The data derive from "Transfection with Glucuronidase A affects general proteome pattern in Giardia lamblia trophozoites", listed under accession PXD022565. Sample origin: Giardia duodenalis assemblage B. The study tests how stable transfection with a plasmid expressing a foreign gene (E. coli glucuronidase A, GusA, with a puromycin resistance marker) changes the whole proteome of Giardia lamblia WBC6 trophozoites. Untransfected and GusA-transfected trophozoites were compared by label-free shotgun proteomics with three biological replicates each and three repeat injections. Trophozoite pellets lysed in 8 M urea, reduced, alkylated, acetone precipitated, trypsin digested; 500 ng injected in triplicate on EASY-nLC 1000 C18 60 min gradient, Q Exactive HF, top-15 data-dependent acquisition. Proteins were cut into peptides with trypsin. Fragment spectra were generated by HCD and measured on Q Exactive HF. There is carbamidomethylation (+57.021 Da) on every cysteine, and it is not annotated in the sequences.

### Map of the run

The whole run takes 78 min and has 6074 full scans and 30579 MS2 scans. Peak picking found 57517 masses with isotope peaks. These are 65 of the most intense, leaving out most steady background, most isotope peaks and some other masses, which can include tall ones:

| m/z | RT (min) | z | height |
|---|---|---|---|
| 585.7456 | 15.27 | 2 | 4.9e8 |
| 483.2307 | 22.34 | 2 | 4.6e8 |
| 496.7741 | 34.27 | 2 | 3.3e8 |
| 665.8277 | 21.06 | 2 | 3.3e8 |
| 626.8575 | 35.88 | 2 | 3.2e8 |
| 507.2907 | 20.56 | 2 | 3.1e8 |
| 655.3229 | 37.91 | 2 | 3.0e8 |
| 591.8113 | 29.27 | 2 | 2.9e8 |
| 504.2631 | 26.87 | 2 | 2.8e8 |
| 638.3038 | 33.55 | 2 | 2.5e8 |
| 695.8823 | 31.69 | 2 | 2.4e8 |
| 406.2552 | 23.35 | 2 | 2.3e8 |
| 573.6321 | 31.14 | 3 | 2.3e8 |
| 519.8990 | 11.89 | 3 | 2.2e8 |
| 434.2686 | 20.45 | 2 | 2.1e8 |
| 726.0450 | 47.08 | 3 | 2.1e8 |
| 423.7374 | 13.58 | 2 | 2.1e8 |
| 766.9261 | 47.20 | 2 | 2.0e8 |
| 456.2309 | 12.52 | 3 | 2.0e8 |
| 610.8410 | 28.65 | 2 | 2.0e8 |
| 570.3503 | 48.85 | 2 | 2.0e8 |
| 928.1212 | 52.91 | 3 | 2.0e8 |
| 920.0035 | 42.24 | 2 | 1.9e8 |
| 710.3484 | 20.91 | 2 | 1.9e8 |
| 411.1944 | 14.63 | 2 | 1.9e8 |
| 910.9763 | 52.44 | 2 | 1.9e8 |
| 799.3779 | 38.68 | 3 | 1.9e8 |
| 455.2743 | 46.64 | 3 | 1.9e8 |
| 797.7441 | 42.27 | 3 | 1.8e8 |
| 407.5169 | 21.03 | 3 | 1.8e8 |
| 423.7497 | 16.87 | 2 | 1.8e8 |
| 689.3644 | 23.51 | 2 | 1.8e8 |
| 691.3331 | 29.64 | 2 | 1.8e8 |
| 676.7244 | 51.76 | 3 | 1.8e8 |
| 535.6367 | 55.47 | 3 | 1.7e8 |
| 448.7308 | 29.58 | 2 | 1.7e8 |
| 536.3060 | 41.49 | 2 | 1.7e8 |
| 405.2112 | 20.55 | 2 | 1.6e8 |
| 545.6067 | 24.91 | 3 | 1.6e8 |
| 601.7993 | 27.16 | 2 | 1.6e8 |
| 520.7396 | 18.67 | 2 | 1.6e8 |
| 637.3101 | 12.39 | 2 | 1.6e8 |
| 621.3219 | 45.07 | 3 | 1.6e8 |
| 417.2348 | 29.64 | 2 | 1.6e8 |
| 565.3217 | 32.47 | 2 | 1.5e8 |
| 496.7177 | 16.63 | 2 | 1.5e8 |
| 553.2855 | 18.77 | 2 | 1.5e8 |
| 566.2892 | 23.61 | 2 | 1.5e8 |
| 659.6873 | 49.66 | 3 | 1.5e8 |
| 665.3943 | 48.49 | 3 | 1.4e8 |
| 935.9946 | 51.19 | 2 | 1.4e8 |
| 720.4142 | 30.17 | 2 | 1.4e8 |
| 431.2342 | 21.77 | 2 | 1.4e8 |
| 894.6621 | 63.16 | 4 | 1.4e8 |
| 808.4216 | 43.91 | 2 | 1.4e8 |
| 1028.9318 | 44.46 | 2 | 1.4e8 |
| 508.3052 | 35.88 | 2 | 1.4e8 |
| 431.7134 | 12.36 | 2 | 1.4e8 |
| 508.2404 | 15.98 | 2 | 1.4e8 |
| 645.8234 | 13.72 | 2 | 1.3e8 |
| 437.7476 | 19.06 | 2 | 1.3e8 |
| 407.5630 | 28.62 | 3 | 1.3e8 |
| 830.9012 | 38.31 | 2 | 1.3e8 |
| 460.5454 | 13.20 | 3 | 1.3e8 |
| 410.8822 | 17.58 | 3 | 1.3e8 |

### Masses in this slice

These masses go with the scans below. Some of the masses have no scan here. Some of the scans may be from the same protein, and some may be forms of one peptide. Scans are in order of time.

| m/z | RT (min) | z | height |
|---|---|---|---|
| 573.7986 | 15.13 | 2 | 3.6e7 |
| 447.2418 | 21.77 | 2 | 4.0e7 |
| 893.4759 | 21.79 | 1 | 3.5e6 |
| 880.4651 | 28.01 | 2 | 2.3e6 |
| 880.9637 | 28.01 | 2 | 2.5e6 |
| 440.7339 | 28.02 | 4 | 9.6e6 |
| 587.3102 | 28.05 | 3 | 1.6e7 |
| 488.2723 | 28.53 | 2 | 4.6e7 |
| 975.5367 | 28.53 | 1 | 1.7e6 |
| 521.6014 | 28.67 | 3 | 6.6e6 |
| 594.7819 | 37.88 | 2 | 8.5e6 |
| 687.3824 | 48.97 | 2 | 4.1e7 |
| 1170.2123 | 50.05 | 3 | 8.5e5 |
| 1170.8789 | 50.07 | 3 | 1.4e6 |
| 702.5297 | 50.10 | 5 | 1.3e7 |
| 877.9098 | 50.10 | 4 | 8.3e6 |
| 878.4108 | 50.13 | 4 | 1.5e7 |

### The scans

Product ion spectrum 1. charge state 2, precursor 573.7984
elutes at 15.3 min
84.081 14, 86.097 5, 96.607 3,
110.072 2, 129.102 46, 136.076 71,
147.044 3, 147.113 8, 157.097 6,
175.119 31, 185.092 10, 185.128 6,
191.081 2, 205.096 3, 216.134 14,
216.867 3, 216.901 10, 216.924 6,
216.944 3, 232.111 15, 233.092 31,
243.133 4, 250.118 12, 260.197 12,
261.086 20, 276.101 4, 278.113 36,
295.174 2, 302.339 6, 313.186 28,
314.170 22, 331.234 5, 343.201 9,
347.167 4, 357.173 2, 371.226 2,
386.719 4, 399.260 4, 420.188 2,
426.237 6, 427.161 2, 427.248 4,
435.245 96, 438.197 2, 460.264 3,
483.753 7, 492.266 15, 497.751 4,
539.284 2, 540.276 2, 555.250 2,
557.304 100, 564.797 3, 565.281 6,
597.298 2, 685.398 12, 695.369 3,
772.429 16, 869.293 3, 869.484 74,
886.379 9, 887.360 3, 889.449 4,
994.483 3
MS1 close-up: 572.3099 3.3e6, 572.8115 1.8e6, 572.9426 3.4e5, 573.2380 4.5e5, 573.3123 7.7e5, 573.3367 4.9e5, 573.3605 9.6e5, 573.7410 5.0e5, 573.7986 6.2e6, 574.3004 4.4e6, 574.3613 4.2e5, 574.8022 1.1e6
Top candidate: YNPSKPIGDR
Confidence in the match: 0.99
Source protein: pyruvate dehydrogenase (NADP(+)) (QR46_1528, A0A132NWP1)
Matched peaks: 175.12 y1, 347.17 y3, 557.30 y5, 685.40 y6, 343.20 y6 2+, 772.43 y7, 386.72 y7 2+, 869.48 y8, 435.25 y8 2+, 492.27 y9 2+, 278.11 b2, 540.28 y5-NH3, 426.24 y8-H2O 2+, 483.75 y9-NH3 2+, 261.09 b2-NH3, 250.12 a2, 564.80 parent-H2O 2+, 565.28 parent-NH3 2+, 157.10 int(PS-CO), 185.09 int(PS), 216.13 int(SK), 295.17 int(PSK-H2O), 313.19 int(PSK), 84.08 immonium K-NH3, 86.10 immonium L/I, 136.08 immonium Y

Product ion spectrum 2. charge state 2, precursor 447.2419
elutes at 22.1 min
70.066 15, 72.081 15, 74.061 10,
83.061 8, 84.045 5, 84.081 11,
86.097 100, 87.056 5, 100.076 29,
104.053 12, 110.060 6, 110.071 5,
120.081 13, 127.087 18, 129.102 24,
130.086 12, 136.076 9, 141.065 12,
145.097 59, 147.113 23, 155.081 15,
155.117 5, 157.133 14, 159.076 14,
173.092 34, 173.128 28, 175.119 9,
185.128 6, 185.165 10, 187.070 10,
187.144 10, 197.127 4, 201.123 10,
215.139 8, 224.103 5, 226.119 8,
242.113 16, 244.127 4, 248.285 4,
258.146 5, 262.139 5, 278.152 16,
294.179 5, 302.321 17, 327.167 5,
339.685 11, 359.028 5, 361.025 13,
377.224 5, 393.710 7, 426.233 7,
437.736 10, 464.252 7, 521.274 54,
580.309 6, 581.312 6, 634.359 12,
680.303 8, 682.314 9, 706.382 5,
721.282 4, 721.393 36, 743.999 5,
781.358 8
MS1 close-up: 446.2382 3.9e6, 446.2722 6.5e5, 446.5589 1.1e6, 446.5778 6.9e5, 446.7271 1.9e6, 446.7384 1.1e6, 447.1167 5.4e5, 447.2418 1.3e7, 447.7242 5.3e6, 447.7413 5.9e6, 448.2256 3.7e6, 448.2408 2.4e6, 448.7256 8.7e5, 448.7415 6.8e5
Top candidate: ATSIGSVMK
Confidence in the match: 0.99
Source protein: pyruvate dehydrogenase (NADP(+)) (QR46_1528, A0A132NWP1)
Matched peaks: 147.11 y1, 278.15 y2, 377.22 y3, 464.25 y4, 521.27 y5, 634.36 y6, 721.39 y7, 173.09 b2, 129.10 y1-H2O, 130.09 y1-NH3, 155.08 b2-H2O, 242.11 b3-H2O, 145.10 a2, 173.13 int(SI-CO), 201.12 int(SI), 226.12 int(GSV-H2O), 244.13 int(GSV), 258.15 int(SIG), 72.08 immonium V, 74.06 immonium T, 84.08 immonium K-NH3, 86.10 immonium L/I, 104.05 immonium M

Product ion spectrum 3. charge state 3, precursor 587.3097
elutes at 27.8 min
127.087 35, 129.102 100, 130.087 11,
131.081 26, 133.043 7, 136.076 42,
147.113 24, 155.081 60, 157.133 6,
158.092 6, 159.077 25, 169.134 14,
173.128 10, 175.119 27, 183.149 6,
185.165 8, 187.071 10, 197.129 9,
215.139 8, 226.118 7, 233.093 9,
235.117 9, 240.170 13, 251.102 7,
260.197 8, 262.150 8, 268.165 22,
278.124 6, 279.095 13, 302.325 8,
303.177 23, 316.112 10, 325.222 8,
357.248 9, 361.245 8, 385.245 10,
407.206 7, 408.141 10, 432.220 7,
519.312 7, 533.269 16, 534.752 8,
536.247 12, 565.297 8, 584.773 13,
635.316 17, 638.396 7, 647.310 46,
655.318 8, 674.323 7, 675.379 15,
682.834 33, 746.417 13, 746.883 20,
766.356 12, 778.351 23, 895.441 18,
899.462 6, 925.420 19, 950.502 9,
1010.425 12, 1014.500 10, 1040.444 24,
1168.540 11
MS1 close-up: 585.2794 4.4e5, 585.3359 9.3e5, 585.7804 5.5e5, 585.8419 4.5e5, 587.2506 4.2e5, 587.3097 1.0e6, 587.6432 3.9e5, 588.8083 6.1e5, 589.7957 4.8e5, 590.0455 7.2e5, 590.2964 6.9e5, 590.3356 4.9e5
Top candidate: GPIKPVKDFMNTEQR
Confidence in the match: 0.99
Source protein: pyruvate dehydrogenase (NADP(+)) (QR46_1528, A0A132NWP1)
Matched peaks: 175.12 y1, 303.18 y2, 432.22 y3, 533.27 y4, 647.31 y5, 778.35 y6, 925.42 y7, 1040.44 y8, 1168.54 y9, 584.77 y9 2+, 682.83 y11 2+, 746.88 y12 2+, 155.08 b2, 268.17 b3, 158.09 y1-NH3, 674.32 y11-NH3 2+, 127.09 a2, 240.17 a3, 169.13 int(PV-CO), 197.13 int(PV), 325.22 int(KPV)

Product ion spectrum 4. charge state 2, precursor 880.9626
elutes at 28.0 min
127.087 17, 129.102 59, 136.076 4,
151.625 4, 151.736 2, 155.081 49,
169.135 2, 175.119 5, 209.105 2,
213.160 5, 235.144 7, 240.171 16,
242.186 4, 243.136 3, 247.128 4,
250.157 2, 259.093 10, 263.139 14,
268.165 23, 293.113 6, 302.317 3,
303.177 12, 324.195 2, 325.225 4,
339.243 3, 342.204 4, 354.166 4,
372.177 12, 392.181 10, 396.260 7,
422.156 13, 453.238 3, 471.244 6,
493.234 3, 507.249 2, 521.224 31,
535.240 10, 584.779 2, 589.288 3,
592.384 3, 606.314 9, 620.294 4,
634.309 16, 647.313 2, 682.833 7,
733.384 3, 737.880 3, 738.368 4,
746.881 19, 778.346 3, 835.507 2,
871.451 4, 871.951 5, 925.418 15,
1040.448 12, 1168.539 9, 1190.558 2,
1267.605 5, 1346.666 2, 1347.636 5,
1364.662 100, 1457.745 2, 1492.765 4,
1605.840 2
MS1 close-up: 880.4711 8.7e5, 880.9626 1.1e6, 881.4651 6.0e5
Top candidate: GPIKPVKDFMNTEQR with an M+1 precursor
Confidence in the match: 0.99
Source protein: pyruvate dehydrogenase (NADP(+)) (QR46_1528, A0A132NWP1)
Matched peaks: 175.12 y1, 303.18 y2, 647.31 y5, 778.35 y6, 925.42 y7, 1040.45 y8, 1168.54 y9, 584.78 y9 2+, 1267.61 y10, 634.31 y10 2+, 1364.66 y11, 682.83 y11 2+, 1492.77 y12, 746.88 y12 2+, 1605.84 y13, 155.08 b2, 268.17 b3, 396.26 b4, 592.38 b6, 835.51 b8, 1457.75 b13, 1347.64 y11-NH3, 737.88 y12-H2O 2+, 738.37 y12-NH3 2+, 250.16 b3-H2O, 127.09 a2, 240.17 a3, 871.45 parent-H2O 2+, 871.95 parent-NH3 2+, 242.19 int(IK), 325.23 int(KPV)

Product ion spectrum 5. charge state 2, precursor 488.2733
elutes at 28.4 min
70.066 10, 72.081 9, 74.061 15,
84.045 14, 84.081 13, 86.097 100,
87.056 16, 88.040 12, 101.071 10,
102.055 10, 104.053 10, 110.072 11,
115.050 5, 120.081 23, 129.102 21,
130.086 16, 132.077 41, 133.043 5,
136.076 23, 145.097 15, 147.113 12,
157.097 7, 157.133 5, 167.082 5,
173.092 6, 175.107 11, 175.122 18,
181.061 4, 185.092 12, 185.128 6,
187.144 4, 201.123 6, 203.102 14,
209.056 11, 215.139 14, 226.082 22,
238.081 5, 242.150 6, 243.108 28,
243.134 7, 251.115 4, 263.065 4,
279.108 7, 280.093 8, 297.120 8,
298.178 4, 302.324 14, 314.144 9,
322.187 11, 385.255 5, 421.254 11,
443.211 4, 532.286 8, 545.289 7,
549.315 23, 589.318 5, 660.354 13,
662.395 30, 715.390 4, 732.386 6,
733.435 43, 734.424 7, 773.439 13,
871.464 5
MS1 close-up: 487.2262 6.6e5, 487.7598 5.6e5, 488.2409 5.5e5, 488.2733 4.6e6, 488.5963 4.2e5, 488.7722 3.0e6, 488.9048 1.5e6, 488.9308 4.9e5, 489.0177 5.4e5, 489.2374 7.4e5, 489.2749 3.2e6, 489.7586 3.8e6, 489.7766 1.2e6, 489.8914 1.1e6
Top candidate: NQALQVFR
Confidence in the match: 0.99
Source protein: pyruvate dehydrogenase (NADP(+)) (QR46_1528, A0A132NWP1)
Matched peaks: 175.12 y1, 322.19 y2, 421.25 y3, 549.32 y4, 662.40 y5, 733.44 y6, 243.11 b2, 314.14 b3, 532.29 y4-NH3, 226.08 b2-NH3, 297.12 b3-NH3, 87.06 a1, 157.13 int(AL-CO), 185.13 int(AL), 242.15 int(LQ), 72.08 immonium V, 84.05 immonium Q-NH3, 86.10 immonium L/I, 101.07 immonium Q, 120.08 immonium F

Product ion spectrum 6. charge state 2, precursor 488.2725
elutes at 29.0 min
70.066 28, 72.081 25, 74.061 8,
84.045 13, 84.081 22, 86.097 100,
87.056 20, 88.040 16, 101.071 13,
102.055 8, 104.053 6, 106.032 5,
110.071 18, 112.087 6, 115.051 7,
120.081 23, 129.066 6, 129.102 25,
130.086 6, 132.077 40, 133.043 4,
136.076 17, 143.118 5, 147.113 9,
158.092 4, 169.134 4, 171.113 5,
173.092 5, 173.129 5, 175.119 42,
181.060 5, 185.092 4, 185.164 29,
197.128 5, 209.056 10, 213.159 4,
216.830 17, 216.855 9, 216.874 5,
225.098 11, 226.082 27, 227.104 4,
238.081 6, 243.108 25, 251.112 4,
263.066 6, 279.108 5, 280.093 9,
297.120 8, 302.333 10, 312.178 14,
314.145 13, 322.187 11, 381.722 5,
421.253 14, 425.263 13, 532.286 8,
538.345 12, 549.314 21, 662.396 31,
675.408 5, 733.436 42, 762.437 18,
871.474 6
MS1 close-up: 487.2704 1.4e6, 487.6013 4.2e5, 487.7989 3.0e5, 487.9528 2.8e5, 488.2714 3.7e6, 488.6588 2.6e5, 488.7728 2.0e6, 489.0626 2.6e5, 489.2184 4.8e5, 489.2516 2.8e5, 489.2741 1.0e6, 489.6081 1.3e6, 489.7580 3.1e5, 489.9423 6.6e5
Same precursor as scan 5. Recurring here: that scan's b2, b3, y1, y2, y3, y4, y5 and y6.
Top candidate: NQALQVFR
Confidence in the match: 0.99
Source protein: pyruvate dehydrogenase (NADP(+)) (QR46_1528, A0A132NWP1)
Matched peaks: 175.12 y1, 322.19 y2, 421.25 y3, 549.31 y4, 662.40 y5, 733.44 y6, 243.11 b2, 314.15 b3, 158.09 y1-NH3, 532.29 y4-NH3, 225.10 b2-H2O, 226.08 b2-NH3, 297.12 b3-NH3, 87.06 a1, 72.08 immonium V, 84.05 immonium Q-NH3, 86.10 immonium L/I, 101.07 immonium Q, 112.09 immonium R-NH3, 120.08 immonium F

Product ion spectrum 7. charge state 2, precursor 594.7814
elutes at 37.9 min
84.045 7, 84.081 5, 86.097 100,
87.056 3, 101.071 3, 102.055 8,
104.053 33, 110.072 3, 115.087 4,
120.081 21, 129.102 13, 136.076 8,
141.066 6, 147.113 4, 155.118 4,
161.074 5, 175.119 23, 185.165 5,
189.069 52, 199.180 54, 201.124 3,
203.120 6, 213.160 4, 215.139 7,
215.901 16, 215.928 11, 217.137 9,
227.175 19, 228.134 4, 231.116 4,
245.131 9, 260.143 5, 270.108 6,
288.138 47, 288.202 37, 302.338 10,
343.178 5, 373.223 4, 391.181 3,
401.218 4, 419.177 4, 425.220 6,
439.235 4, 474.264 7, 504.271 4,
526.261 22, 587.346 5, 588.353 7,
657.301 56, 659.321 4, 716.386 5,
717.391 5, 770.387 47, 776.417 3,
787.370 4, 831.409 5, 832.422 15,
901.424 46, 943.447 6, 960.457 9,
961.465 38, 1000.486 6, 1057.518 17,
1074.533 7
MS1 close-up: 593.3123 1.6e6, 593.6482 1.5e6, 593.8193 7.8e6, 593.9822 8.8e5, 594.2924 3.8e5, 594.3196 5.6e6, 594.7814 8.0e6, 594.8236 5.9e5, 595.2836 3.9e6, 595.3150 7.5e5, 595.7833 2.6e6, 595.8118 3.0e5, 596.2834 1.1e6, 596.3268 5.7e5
Top candidate: MGVMLMSTYR
Confidence in the match: 0.99
Source protein: pyruvate dehydrogenase (NADP(+)) (QR46_1528, A0A132NWP1)
Matched peaks: 175.12 y1, 526.26 y4, 657.30 y5, 770.39 y6, 901.42 y7, 1000.49 y8, 1057.52 y9, 189.07 b2, 288.14 b3, 419.18 b4, 161.07 a2, 260.14 a3, 391.18 a4, 203.12 int(VM-CO), 217.14 int(ML-CO), 231.12 int(VM), 245.13 int(ML), 401.22 int(GVML), 86.10 immonium L/I, 104.05 immonium M, 136.08 immonium Y

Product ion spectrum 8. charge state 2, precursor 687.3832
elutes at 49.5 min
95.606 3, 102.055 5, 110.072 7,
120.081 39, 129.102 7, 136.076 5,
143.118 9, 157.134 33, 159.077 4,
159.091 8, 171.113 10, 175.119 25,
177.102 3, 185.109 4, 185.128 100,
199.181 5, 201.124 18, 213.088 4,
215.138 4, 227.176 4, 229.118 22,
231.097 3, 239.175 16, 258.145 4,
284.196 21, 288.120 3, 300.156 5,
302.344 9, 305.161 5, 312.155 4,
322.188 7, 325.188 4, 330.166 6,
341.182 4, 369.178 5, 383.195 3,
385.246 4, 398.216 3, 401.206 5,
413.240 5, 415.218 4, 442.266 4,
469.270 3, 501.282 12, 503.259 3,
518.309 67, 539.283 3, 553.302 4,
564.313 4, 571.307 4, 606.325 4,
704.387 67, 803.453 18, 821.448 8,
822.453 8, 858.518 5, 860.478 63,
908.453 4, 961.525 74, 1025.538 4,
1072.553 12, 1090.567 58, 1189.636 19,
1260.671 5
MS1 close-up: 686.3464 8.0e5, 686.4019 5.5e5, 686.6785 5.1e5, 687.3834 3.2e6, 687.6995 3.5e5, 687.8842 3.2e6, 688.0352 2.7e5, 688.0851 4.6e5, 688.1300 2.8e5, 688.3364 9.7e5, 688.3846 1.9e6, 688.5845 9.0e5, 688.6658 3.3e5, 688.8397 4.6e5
Top candidate: LAVETGVWPVFR
Confidence in the match: 0.99
Source protein: pyruvate dehydrogenase (NADP(+)) (QR46_1528, A0A132NWP1)
Matched peaks: 175.12 y1, 322.19 y2, 518.31 y4, 704.39 y5, 803.45 y6, 860.48 y7, 961.53 y8, 1090.57 y9, 1189.64 y10, 1260.67 y11, 185.13 b2, 284.20 b3, 413.24 b4, 571.31 b6, 305.16 y2-NH3, 501.28 y4-NH3, 1072.55 y9-H2O, 553.30 b6-H2O, 157.13 a2, 385.25 a4, 143.12 int(AV-CO), 159.08 int(TG), 171.11 int(AV), 201.12 int(VE-CO), 213.09 int(ET-H2O), 229.12 int(VE), 231.10 int(ET), 258.15 int(TGV), 288.12 int(ETG), 300.16 int(AVE), 312.16 int(VET-H2O), 330.17 int(VET), 401.21 int(AVET), 102.06 immonium E, 120.08 immonium F, 159.09 immonium W

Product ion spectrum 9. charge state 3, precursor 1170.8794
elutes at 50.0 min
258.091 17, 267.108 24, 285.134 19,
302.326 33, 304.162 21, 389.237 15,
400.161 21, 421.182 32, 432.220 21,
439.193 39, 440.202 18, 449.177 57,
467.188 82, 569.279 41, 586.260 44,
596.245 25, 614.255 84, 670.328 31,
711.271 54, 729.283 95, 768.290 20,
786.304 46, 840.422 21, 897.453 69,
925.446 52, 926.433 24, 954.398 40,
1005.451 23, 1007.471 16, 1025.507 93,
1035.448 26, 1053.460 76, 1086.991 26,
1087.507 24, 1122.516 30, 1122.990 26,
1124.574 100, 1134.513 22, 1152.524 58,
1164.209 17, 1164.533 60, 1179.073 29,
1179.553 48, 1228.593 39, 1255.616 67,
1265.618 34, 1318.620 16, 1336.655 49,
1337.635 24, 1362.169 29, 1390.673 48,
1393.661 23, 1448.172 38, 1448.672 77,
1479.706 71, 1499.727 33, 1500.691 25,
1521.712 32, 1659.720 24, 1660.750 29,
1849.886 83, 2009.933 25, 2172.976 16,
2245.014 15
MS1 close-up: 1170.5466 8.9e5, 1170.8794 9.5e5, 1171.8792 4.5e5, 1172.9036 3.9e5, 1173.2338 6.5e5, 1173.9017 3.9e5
Top candidate: EAEHFDGPAVVLAYCPCISHMVQGGLTHQER with an M+2 precursor
Confidence in the match: 0.99
Source protein: pyruvate dehydrogenase (NADP(+)) (QR46_1528, A0A132NWP1)
Matched peaks: 304.16 y2, 432.22 y3, 569.28 y4, 670.33 y5, 840.42 y7, 897.45 y8, 1025.51 y9, 1124.57 y10, 1255.62 y11, 1479.71 y13, 1849.89 y16, 925.45 y16 2+, 2009.93 y17, 1005.45 y17 2+, 2172.98 y18, 1086.99 y18 2+, 1122.52 y19 2+, 1179.07 y20 2+, 1228.59 y21 2+, 1362.17 y24 2+, 1390.67 y25 2+, 1448.17 y26 2+, 1521.71 y27 2+, 467.19 b4, 614.26 b5, 729.28 b6, 786.30 b7, 954.40 b9, 1053.46 b10, 1152.52 b11, 1265.62 b12, 1336.66 b13, 1499.73 b14, 1659.72 b15, 449.18 b4-H2O, 596.25 b5-H2O, 711.27 b6-H2O, 768.29 b7-H2O, 1035.45 b10-H2O, 1134.51 b11-H2O, 1318.62 b13-H2O, 439.19 a4, 586.26 a5, 1164.21 parent-H2O 3+, 1164.53 parent-NH3 3+, 258.09 int(CP), 267.11 int(EH), 285.13 int(HF), 400.16 int(HFD), 1448.67 y26 2+ M+1

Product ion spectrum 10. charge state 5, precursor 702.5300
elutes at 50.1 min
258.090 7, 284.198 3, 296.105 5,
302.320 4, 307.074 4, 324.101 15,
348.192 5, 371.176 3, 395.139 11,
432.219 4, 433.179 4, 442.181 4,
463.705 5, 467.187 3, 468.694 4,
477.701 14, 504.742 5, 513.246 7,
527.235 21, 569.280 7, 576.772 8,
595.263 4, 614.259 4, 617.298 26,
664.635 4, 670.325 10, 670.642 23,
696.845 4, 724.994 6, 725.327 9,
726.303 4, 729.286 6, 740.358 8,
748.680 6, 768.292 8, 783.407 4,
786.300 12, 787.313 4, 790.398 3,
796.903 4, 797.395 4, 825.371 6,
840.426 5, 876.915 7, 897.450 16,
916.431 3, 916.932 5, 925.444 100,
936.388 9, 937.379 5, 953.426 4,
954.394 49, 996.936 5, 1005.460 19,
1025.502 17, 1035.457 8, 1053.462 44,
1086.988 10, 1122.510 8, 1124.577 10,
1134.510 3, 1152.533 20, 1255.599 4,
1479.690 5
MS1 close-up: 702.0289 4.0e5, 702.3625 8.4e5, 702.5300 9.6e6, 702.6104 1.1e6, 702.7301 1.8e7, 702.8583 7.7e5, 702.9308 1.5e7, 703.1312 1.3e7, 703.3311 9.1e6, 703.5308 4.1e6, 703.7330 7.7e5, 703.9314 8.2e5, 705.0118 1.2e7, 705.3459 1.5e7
Top candidate: EAEHFDGPAVVLAYCPCISHMVQGGLTHQER
Confidence in the match: 0.99
Source protein: pyruvate dehydrogenase (NADP(+)) (QR46_1528, A0A132NWP1)
Matched peaks: 432.22 y3, 569.28 y4, 670.33 y5, 783.41 y6, 840.43 y7, 897.45 y8, 1025.50 y9, 1124.58 y10, 696.85 y12 2+, 1479.69 y13, 740.36 y13 2+, 796.90 y14 2+, 876.92 y15 2+, 925.44 y16 2+, 617.30 y16 3+, 1005.46 y17 2+, 670.64 y17 3+, 1086.99 y18 2+, 724.99 y18 3+, 1122.51 y19 2+, 748.68 y19 3+, 467.19 b4, 614.26 b5, 729.29 b6, 786.30 b7, 442.18 b8 2+, 954.39 b9, 477.70 b9 2+, 1053.46 b10, 527.24 b10 2+, 1152.53 b11, 576.77 b11 2+, 504.74 y9-NH3 2+, 916.43 y16-H2O 2+, 916.93 y16-NH3 2+, 996.94 y17-NH3 2+, 768.29 b7-H2O, 433.18 b8-H2O 2+, 936.39 b9-H2O, 468.69 b9-H2O 2+, 1035.46 b10-H2O, 1134.51 b11-H2O, 258.09 int(CP), 284.20 int(VLA), 296.11 int(YC-CO), 324.10 int(YC), 348.19 int(LAY), 371.18 int(PCI), 395.14 int(AYC), 595.26 int(PCISH), 726.30 int(PCISHM), 725.33 y18 3+ M+1

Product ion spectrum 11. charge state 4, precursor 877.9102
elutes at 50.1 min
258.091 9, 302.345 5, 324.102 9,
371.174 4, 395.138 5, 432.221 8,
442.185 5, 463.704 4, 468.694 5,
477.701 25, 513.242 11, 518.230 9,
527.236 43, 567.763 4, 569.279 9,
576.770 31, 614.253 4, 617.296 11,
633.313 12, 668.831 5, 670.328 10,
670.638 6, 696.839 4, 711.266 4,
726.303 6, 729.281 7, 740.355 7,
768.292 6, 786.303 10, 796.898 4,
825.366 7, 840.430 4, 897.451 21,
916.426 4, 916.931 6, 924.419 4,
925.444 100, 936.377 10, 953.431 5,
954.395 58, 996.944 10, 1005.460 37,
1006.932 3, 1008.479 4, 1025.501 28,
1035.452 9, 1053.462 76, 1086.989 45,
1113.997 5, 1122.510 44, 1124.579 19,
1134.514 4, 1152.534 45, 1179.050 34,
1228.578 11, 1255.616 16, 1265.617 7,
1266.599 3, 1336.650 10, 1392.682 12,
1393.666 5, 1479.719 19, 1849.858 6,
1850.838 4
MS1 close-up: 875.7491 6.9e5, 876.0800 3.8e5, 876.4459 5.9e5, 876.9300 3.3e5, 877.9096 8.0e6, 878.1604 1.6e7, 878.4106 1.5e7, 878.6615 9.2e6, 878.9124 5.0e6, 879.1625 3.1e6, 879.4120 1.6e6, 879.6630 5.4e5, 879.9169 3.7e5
The same neutral mass as scan 10, in a different charge state and at about the same time. Shared peaks include scan 10's y13 2+, y14 2+, y16 2+, y16 3+, y17 2+, y17 3+, y18 2+ and y19 2+.
Top candidate: EAEHFDGPAVVLAYCPCISHMVQGGLTHQER
Confidence in the match: 0.99
Source protein: pyruvate dehydrogenase (NADP(+)) (QR46_1528, A0A132NWP1)
Matched peaks: 432.22 y3, 569.28 y4, 670.33 y5, 840.43 y7, 897.45 y8, 1025.50 y9, 1124.58 y10, 1255.62 y11, 1392.68 y12, 696.84 y12 2+, 1479.72 y13, 740.36 y13 2+, 796.90 y14 2+, 1849.86 y16, 925.44 y16 2+, 617.30 y16 3+, 1005.46 y17 2+, 670.64 y17 3+, 1086.99 y18 2+, 1122.51 y19 2+, 1179.05 y20 2+, 1228.58 y21 2+, 614.25 b5, 729.28 b6, 786.30 b7, 442.19 b8 2+, 954.40 b9, 477.70 b9 2+, 1053.46 b10, 527.24 b10 2+, 1152.53 b11, 576.77 b11 2+, 1265.62 b12, 633.31 b12 2+, 1336.65 b13, 668.83 b13 2+, 1008.48 y9-NH3, 916.43 y16-H2O 2+, 916.93 y16-NH3 2+, 996.94 y17-NH3 2+, 1114.00 y19-NH3 2+, 711.27 b6-H2O, 768.29 b7-H2O, 936.38 b9-H2O, 468.69 b9-H2O 2+, 1035.45 b10-H2O, 518.23 b10-H2O 2+, 1134.51 b11-H2O, 567.76 b11-H2O 2+, 258.09 int(CP), 324.10 int(YC), 371.17 int(PCI), 395.14 int(AYC), 726.30 int(PCISHM)

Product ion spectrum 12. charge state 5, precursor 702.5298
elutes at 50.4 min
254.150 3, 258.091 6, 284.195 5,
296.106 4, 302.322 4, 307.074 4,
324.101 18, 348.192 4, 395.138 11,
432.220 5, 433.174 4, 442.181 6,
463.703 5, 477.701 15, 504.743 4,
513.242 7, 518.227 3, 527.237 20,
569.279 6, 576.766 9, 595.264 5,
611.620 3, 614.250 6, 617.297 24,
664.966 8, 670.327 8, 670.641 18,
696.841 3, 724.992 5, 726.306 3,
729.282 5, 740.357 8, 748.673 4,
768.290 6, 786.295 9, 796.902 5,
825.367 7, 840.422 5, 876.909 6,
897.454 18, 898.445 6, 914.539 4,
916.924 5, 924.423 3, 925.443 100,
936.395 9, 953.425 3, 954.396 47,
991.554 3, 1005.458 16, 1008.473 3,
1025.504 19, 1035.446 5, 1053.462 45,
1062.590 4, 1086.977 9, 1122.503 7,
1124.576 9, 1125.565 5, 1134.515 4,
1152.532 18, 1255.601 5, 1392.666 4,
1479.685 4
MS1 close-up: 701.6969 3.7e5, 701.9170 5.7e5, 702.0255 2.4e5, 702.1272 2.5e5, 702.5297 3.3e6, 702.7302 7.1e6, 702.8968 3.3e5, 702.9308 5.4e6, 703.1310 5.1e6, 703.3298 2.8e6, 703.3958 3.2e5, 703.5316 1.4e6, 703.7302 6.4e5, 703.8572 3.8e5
The same neutral mass as scan 11, at another charge and at about the same time. The peaks in common include scan 11's y13 2+, y14 2+, y16 2+, y16 3+, y17 2+, y17 3+, y18 2+ and y19 2+.
Top candidate: EAEHFDGPAVVLAYCPCISHMVQGGLTHQER
Confidence in the match: 0.99
Source protein: pyruvate dehydrogenase (NADP(+)) (QR46_1528, A0A132NWP1)
Matched peaks: 432.22 y3, 569.28 y4, 670.33 y5, 840.42 y7, 897.45 y8, 1025.50 y9, 1124.58 y10, 1255.60 y11, 1392.67 y12, 696.84 y12 2+, 1479.69 y13, 740.36 y13 2+, 796.90 y14 2+, 876.91 y15 2+, 925.44 y16 2+, 617.30 y16 3+, 1005.46 y17 2+, 670.64 y17 3+, 1086.98 y18 2+, 724.99 y18 3+, 1122.50 y19 2+, 748.67 y19 3+, 614.25 b5, 729.28 b6, 786.30 b7, 442.18 b8 2+, 954.40 b9, 477.70 b9 2+, 1053.46 b10, 527.24 b10 2+, 1152.53 b11, 576.77 b11 2+, 1008.47 y9-NH3, 504.74 y9-NH3 2+, 916.92 y16-NH3 2+, 768.29 b7-H2O, 433.17 b8-H2O 2+, 936.40 b9-H2O, 1035.45 b10-H2O, 518.23 b10-H2O 2+, 1134.52 b11-H2O, 258.09 int(CP), 284.20 int(VLA), 296.11 int(YC-CO), 324.10 int(YC), 348.19 int(LAY), 395.14 int(AYC), 595.26 int(PCISH), 726.31 int(PCISHM)

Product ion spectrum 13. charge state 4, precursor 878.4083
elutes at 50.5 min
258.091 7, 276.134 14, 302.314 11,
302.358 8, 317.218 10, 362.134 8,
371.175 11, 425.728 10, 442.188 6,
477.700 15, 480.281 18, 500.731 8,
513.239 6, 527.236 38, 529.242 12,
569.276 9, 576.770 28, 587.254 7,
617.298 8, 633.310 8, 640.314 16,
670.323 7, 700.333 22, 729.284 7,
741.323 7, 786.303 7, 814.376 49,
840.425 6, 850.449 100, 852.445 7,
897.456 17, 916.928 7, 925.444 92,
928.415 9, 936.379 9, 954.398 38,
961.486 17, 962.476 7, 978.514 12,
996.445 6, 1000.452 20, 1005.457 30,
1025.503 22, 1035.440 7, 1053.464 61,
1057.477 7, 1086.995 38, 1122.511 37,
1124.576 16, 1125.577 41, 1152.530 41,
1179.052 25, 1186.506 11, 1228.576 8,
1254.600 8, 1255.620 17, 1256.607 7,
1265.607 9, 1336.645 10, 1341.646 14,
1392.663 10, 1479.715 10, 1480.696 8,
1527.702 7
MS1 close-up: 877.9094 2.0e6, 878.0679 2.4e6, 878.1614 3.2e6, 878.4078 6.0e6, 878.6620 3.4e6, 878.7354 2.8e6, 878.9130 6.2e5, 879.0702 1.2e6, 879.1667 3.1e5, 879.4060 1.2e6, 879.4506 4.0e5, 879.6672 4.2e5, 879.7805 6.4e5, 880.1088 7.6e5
Top candidate: EAEHFDGPAVVLAYCPCISHMVQGGLTHQER with an M+2 precursor
Confidence in the match: 0.99
Source protein: pyruvate dehydrogenase (NADP(+)) (QR46_1528, A0A132NWP1)
Matched peaks: 569.28 y4, 670.32 y5, 840.43 y7, 897.46 y8, 1025.50 y9, 1124.58 y10, 1255.62 y11, 1392.66 y12, 1479.72 y13, 925.44 y16 2+, 617.30 y16 3+, 1005.46 y17 2+, 1087.00 y18 2+, 1122.51 y19 2+, 1179.05 y20 2+, 1228.58 y21 2+, 729.28 b6, 786.30 b7, 442.19 b8 2+, 954.40 b9, 477.70 b9 2+, 1053.46 b10, 527.24 b10 2+, 1152.53 b11, 576.77 b11 2+, 1265.61 b12, 633.31 b12 2+, 1336.65 b13, 276.13 y4-H2O 2+, 916.93 y16-NH3 2+, 996.45 y17-H2O 2+, 936.38 b9-H2O, 1035.44 b10-H2O, 258.09 int(CP), 371.18 int(PCI), 1125.58 y10 M+1

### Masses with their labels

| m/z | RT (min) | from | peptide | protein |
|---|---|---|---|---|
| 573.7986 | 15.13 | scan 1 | YNPSKPIGDR | pyruvate dehydrogenase (NADP(+)) (A0A132NWP1) |
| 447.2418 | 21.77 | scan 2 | ATSIGSVMK | pyruvate dehydrogenase (NADP(+)) (A0A132NWP1) |
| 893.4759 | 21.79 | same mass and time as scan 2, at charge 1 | ATSIGSVMK | pyruvate dehydrogenase (NADP(+)) (A0A132NWP1) |
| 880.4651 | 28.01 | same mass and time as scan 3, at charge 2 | GPIKPVKDFMNTEQR | pyruvate dehydrogenase (NADP(+)) (A0A132NWP1) |
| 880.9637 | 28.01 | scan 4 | GPIKPVKDFMNTEQR with an M+1 precursor | pyruvate dehydrogenase (NADP(+)) (A0A132NWP1) |
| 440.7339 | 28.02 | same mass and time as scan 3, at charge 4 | GPIKPVKDFMNTEQR | pyruvate dehydrogenase (NADP(+)) (A0A132NWP1) |
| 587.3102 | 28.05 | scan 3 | GPIKPVKDFMNTEQR | pyruvate dehydrogenase (NADP(+)) (A0A132NWP1) |
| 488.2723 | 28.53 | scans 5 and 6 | NQALQVFR | pyruvate dehydrogenase (NADP(+)) (A0A132NWP1) |
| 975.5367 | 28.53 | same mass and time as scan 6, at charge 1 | NQALQVFR | pyruvate dehydrogenase (NADP(+)) (A0A132NWP1) |
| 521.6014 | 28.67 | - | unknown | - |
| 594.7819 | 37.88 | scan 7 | MGVMLMSTYR | pyruvate dehydrogenase (NADP(+)) (A0A132NWP1) |
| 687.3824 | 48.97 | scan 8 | LAVETGVWPVFR | pyruvate dehydrogenase (NADP(+)) (A0A132NWP1) |
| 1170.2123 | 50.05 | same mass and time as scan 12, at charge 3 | EAEHFDGPAVVLAYCPCISHMVQGGLTHQER | pyruvate dehydrogenase (NADP(+)) (A0A132NWP1) |
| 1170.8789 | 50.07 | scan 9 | EAEHFDGPAVVLAYCPCISHMVQGGLTHQER with an M+2 precursor | pyruvate dehydrogenase (NADP(+)) (A0A132NWP1) |
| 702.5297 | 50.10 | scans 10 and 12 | EAEHFDGPAVVLAYCPCISHMVQGGLTHQER | pyruvate dehydrogenase (NADP(+)) (A0A132NWP1) |
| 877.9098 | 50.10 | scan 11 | EAEHFDGPAVVLAYCPCISHMVQGGLTHQER | pyruvate dehydrogenase (NADP(+)) (A0A132NWP1) |
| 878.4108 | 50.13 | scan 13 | EAEHFDGPAVVLAYCPCISHMVQGGLTHQER with an M+2 precursor | pyruvate dehydrogenase (NADP(+)) (A0A132NWP1) |

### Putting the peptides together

- Scans 1, 2, 3, 4, 5, 6, 7, 8, 9, 10, 11, 12 and 13: 7 peptides of pyruvate dehydrogenase (NADP(+)) (QR46_1528, A0A132NWP1). These scans cover residues 1079-1087, 1100-1109, 1123-1161, 1165-1186 and 1193-1207 of its 1253 residues.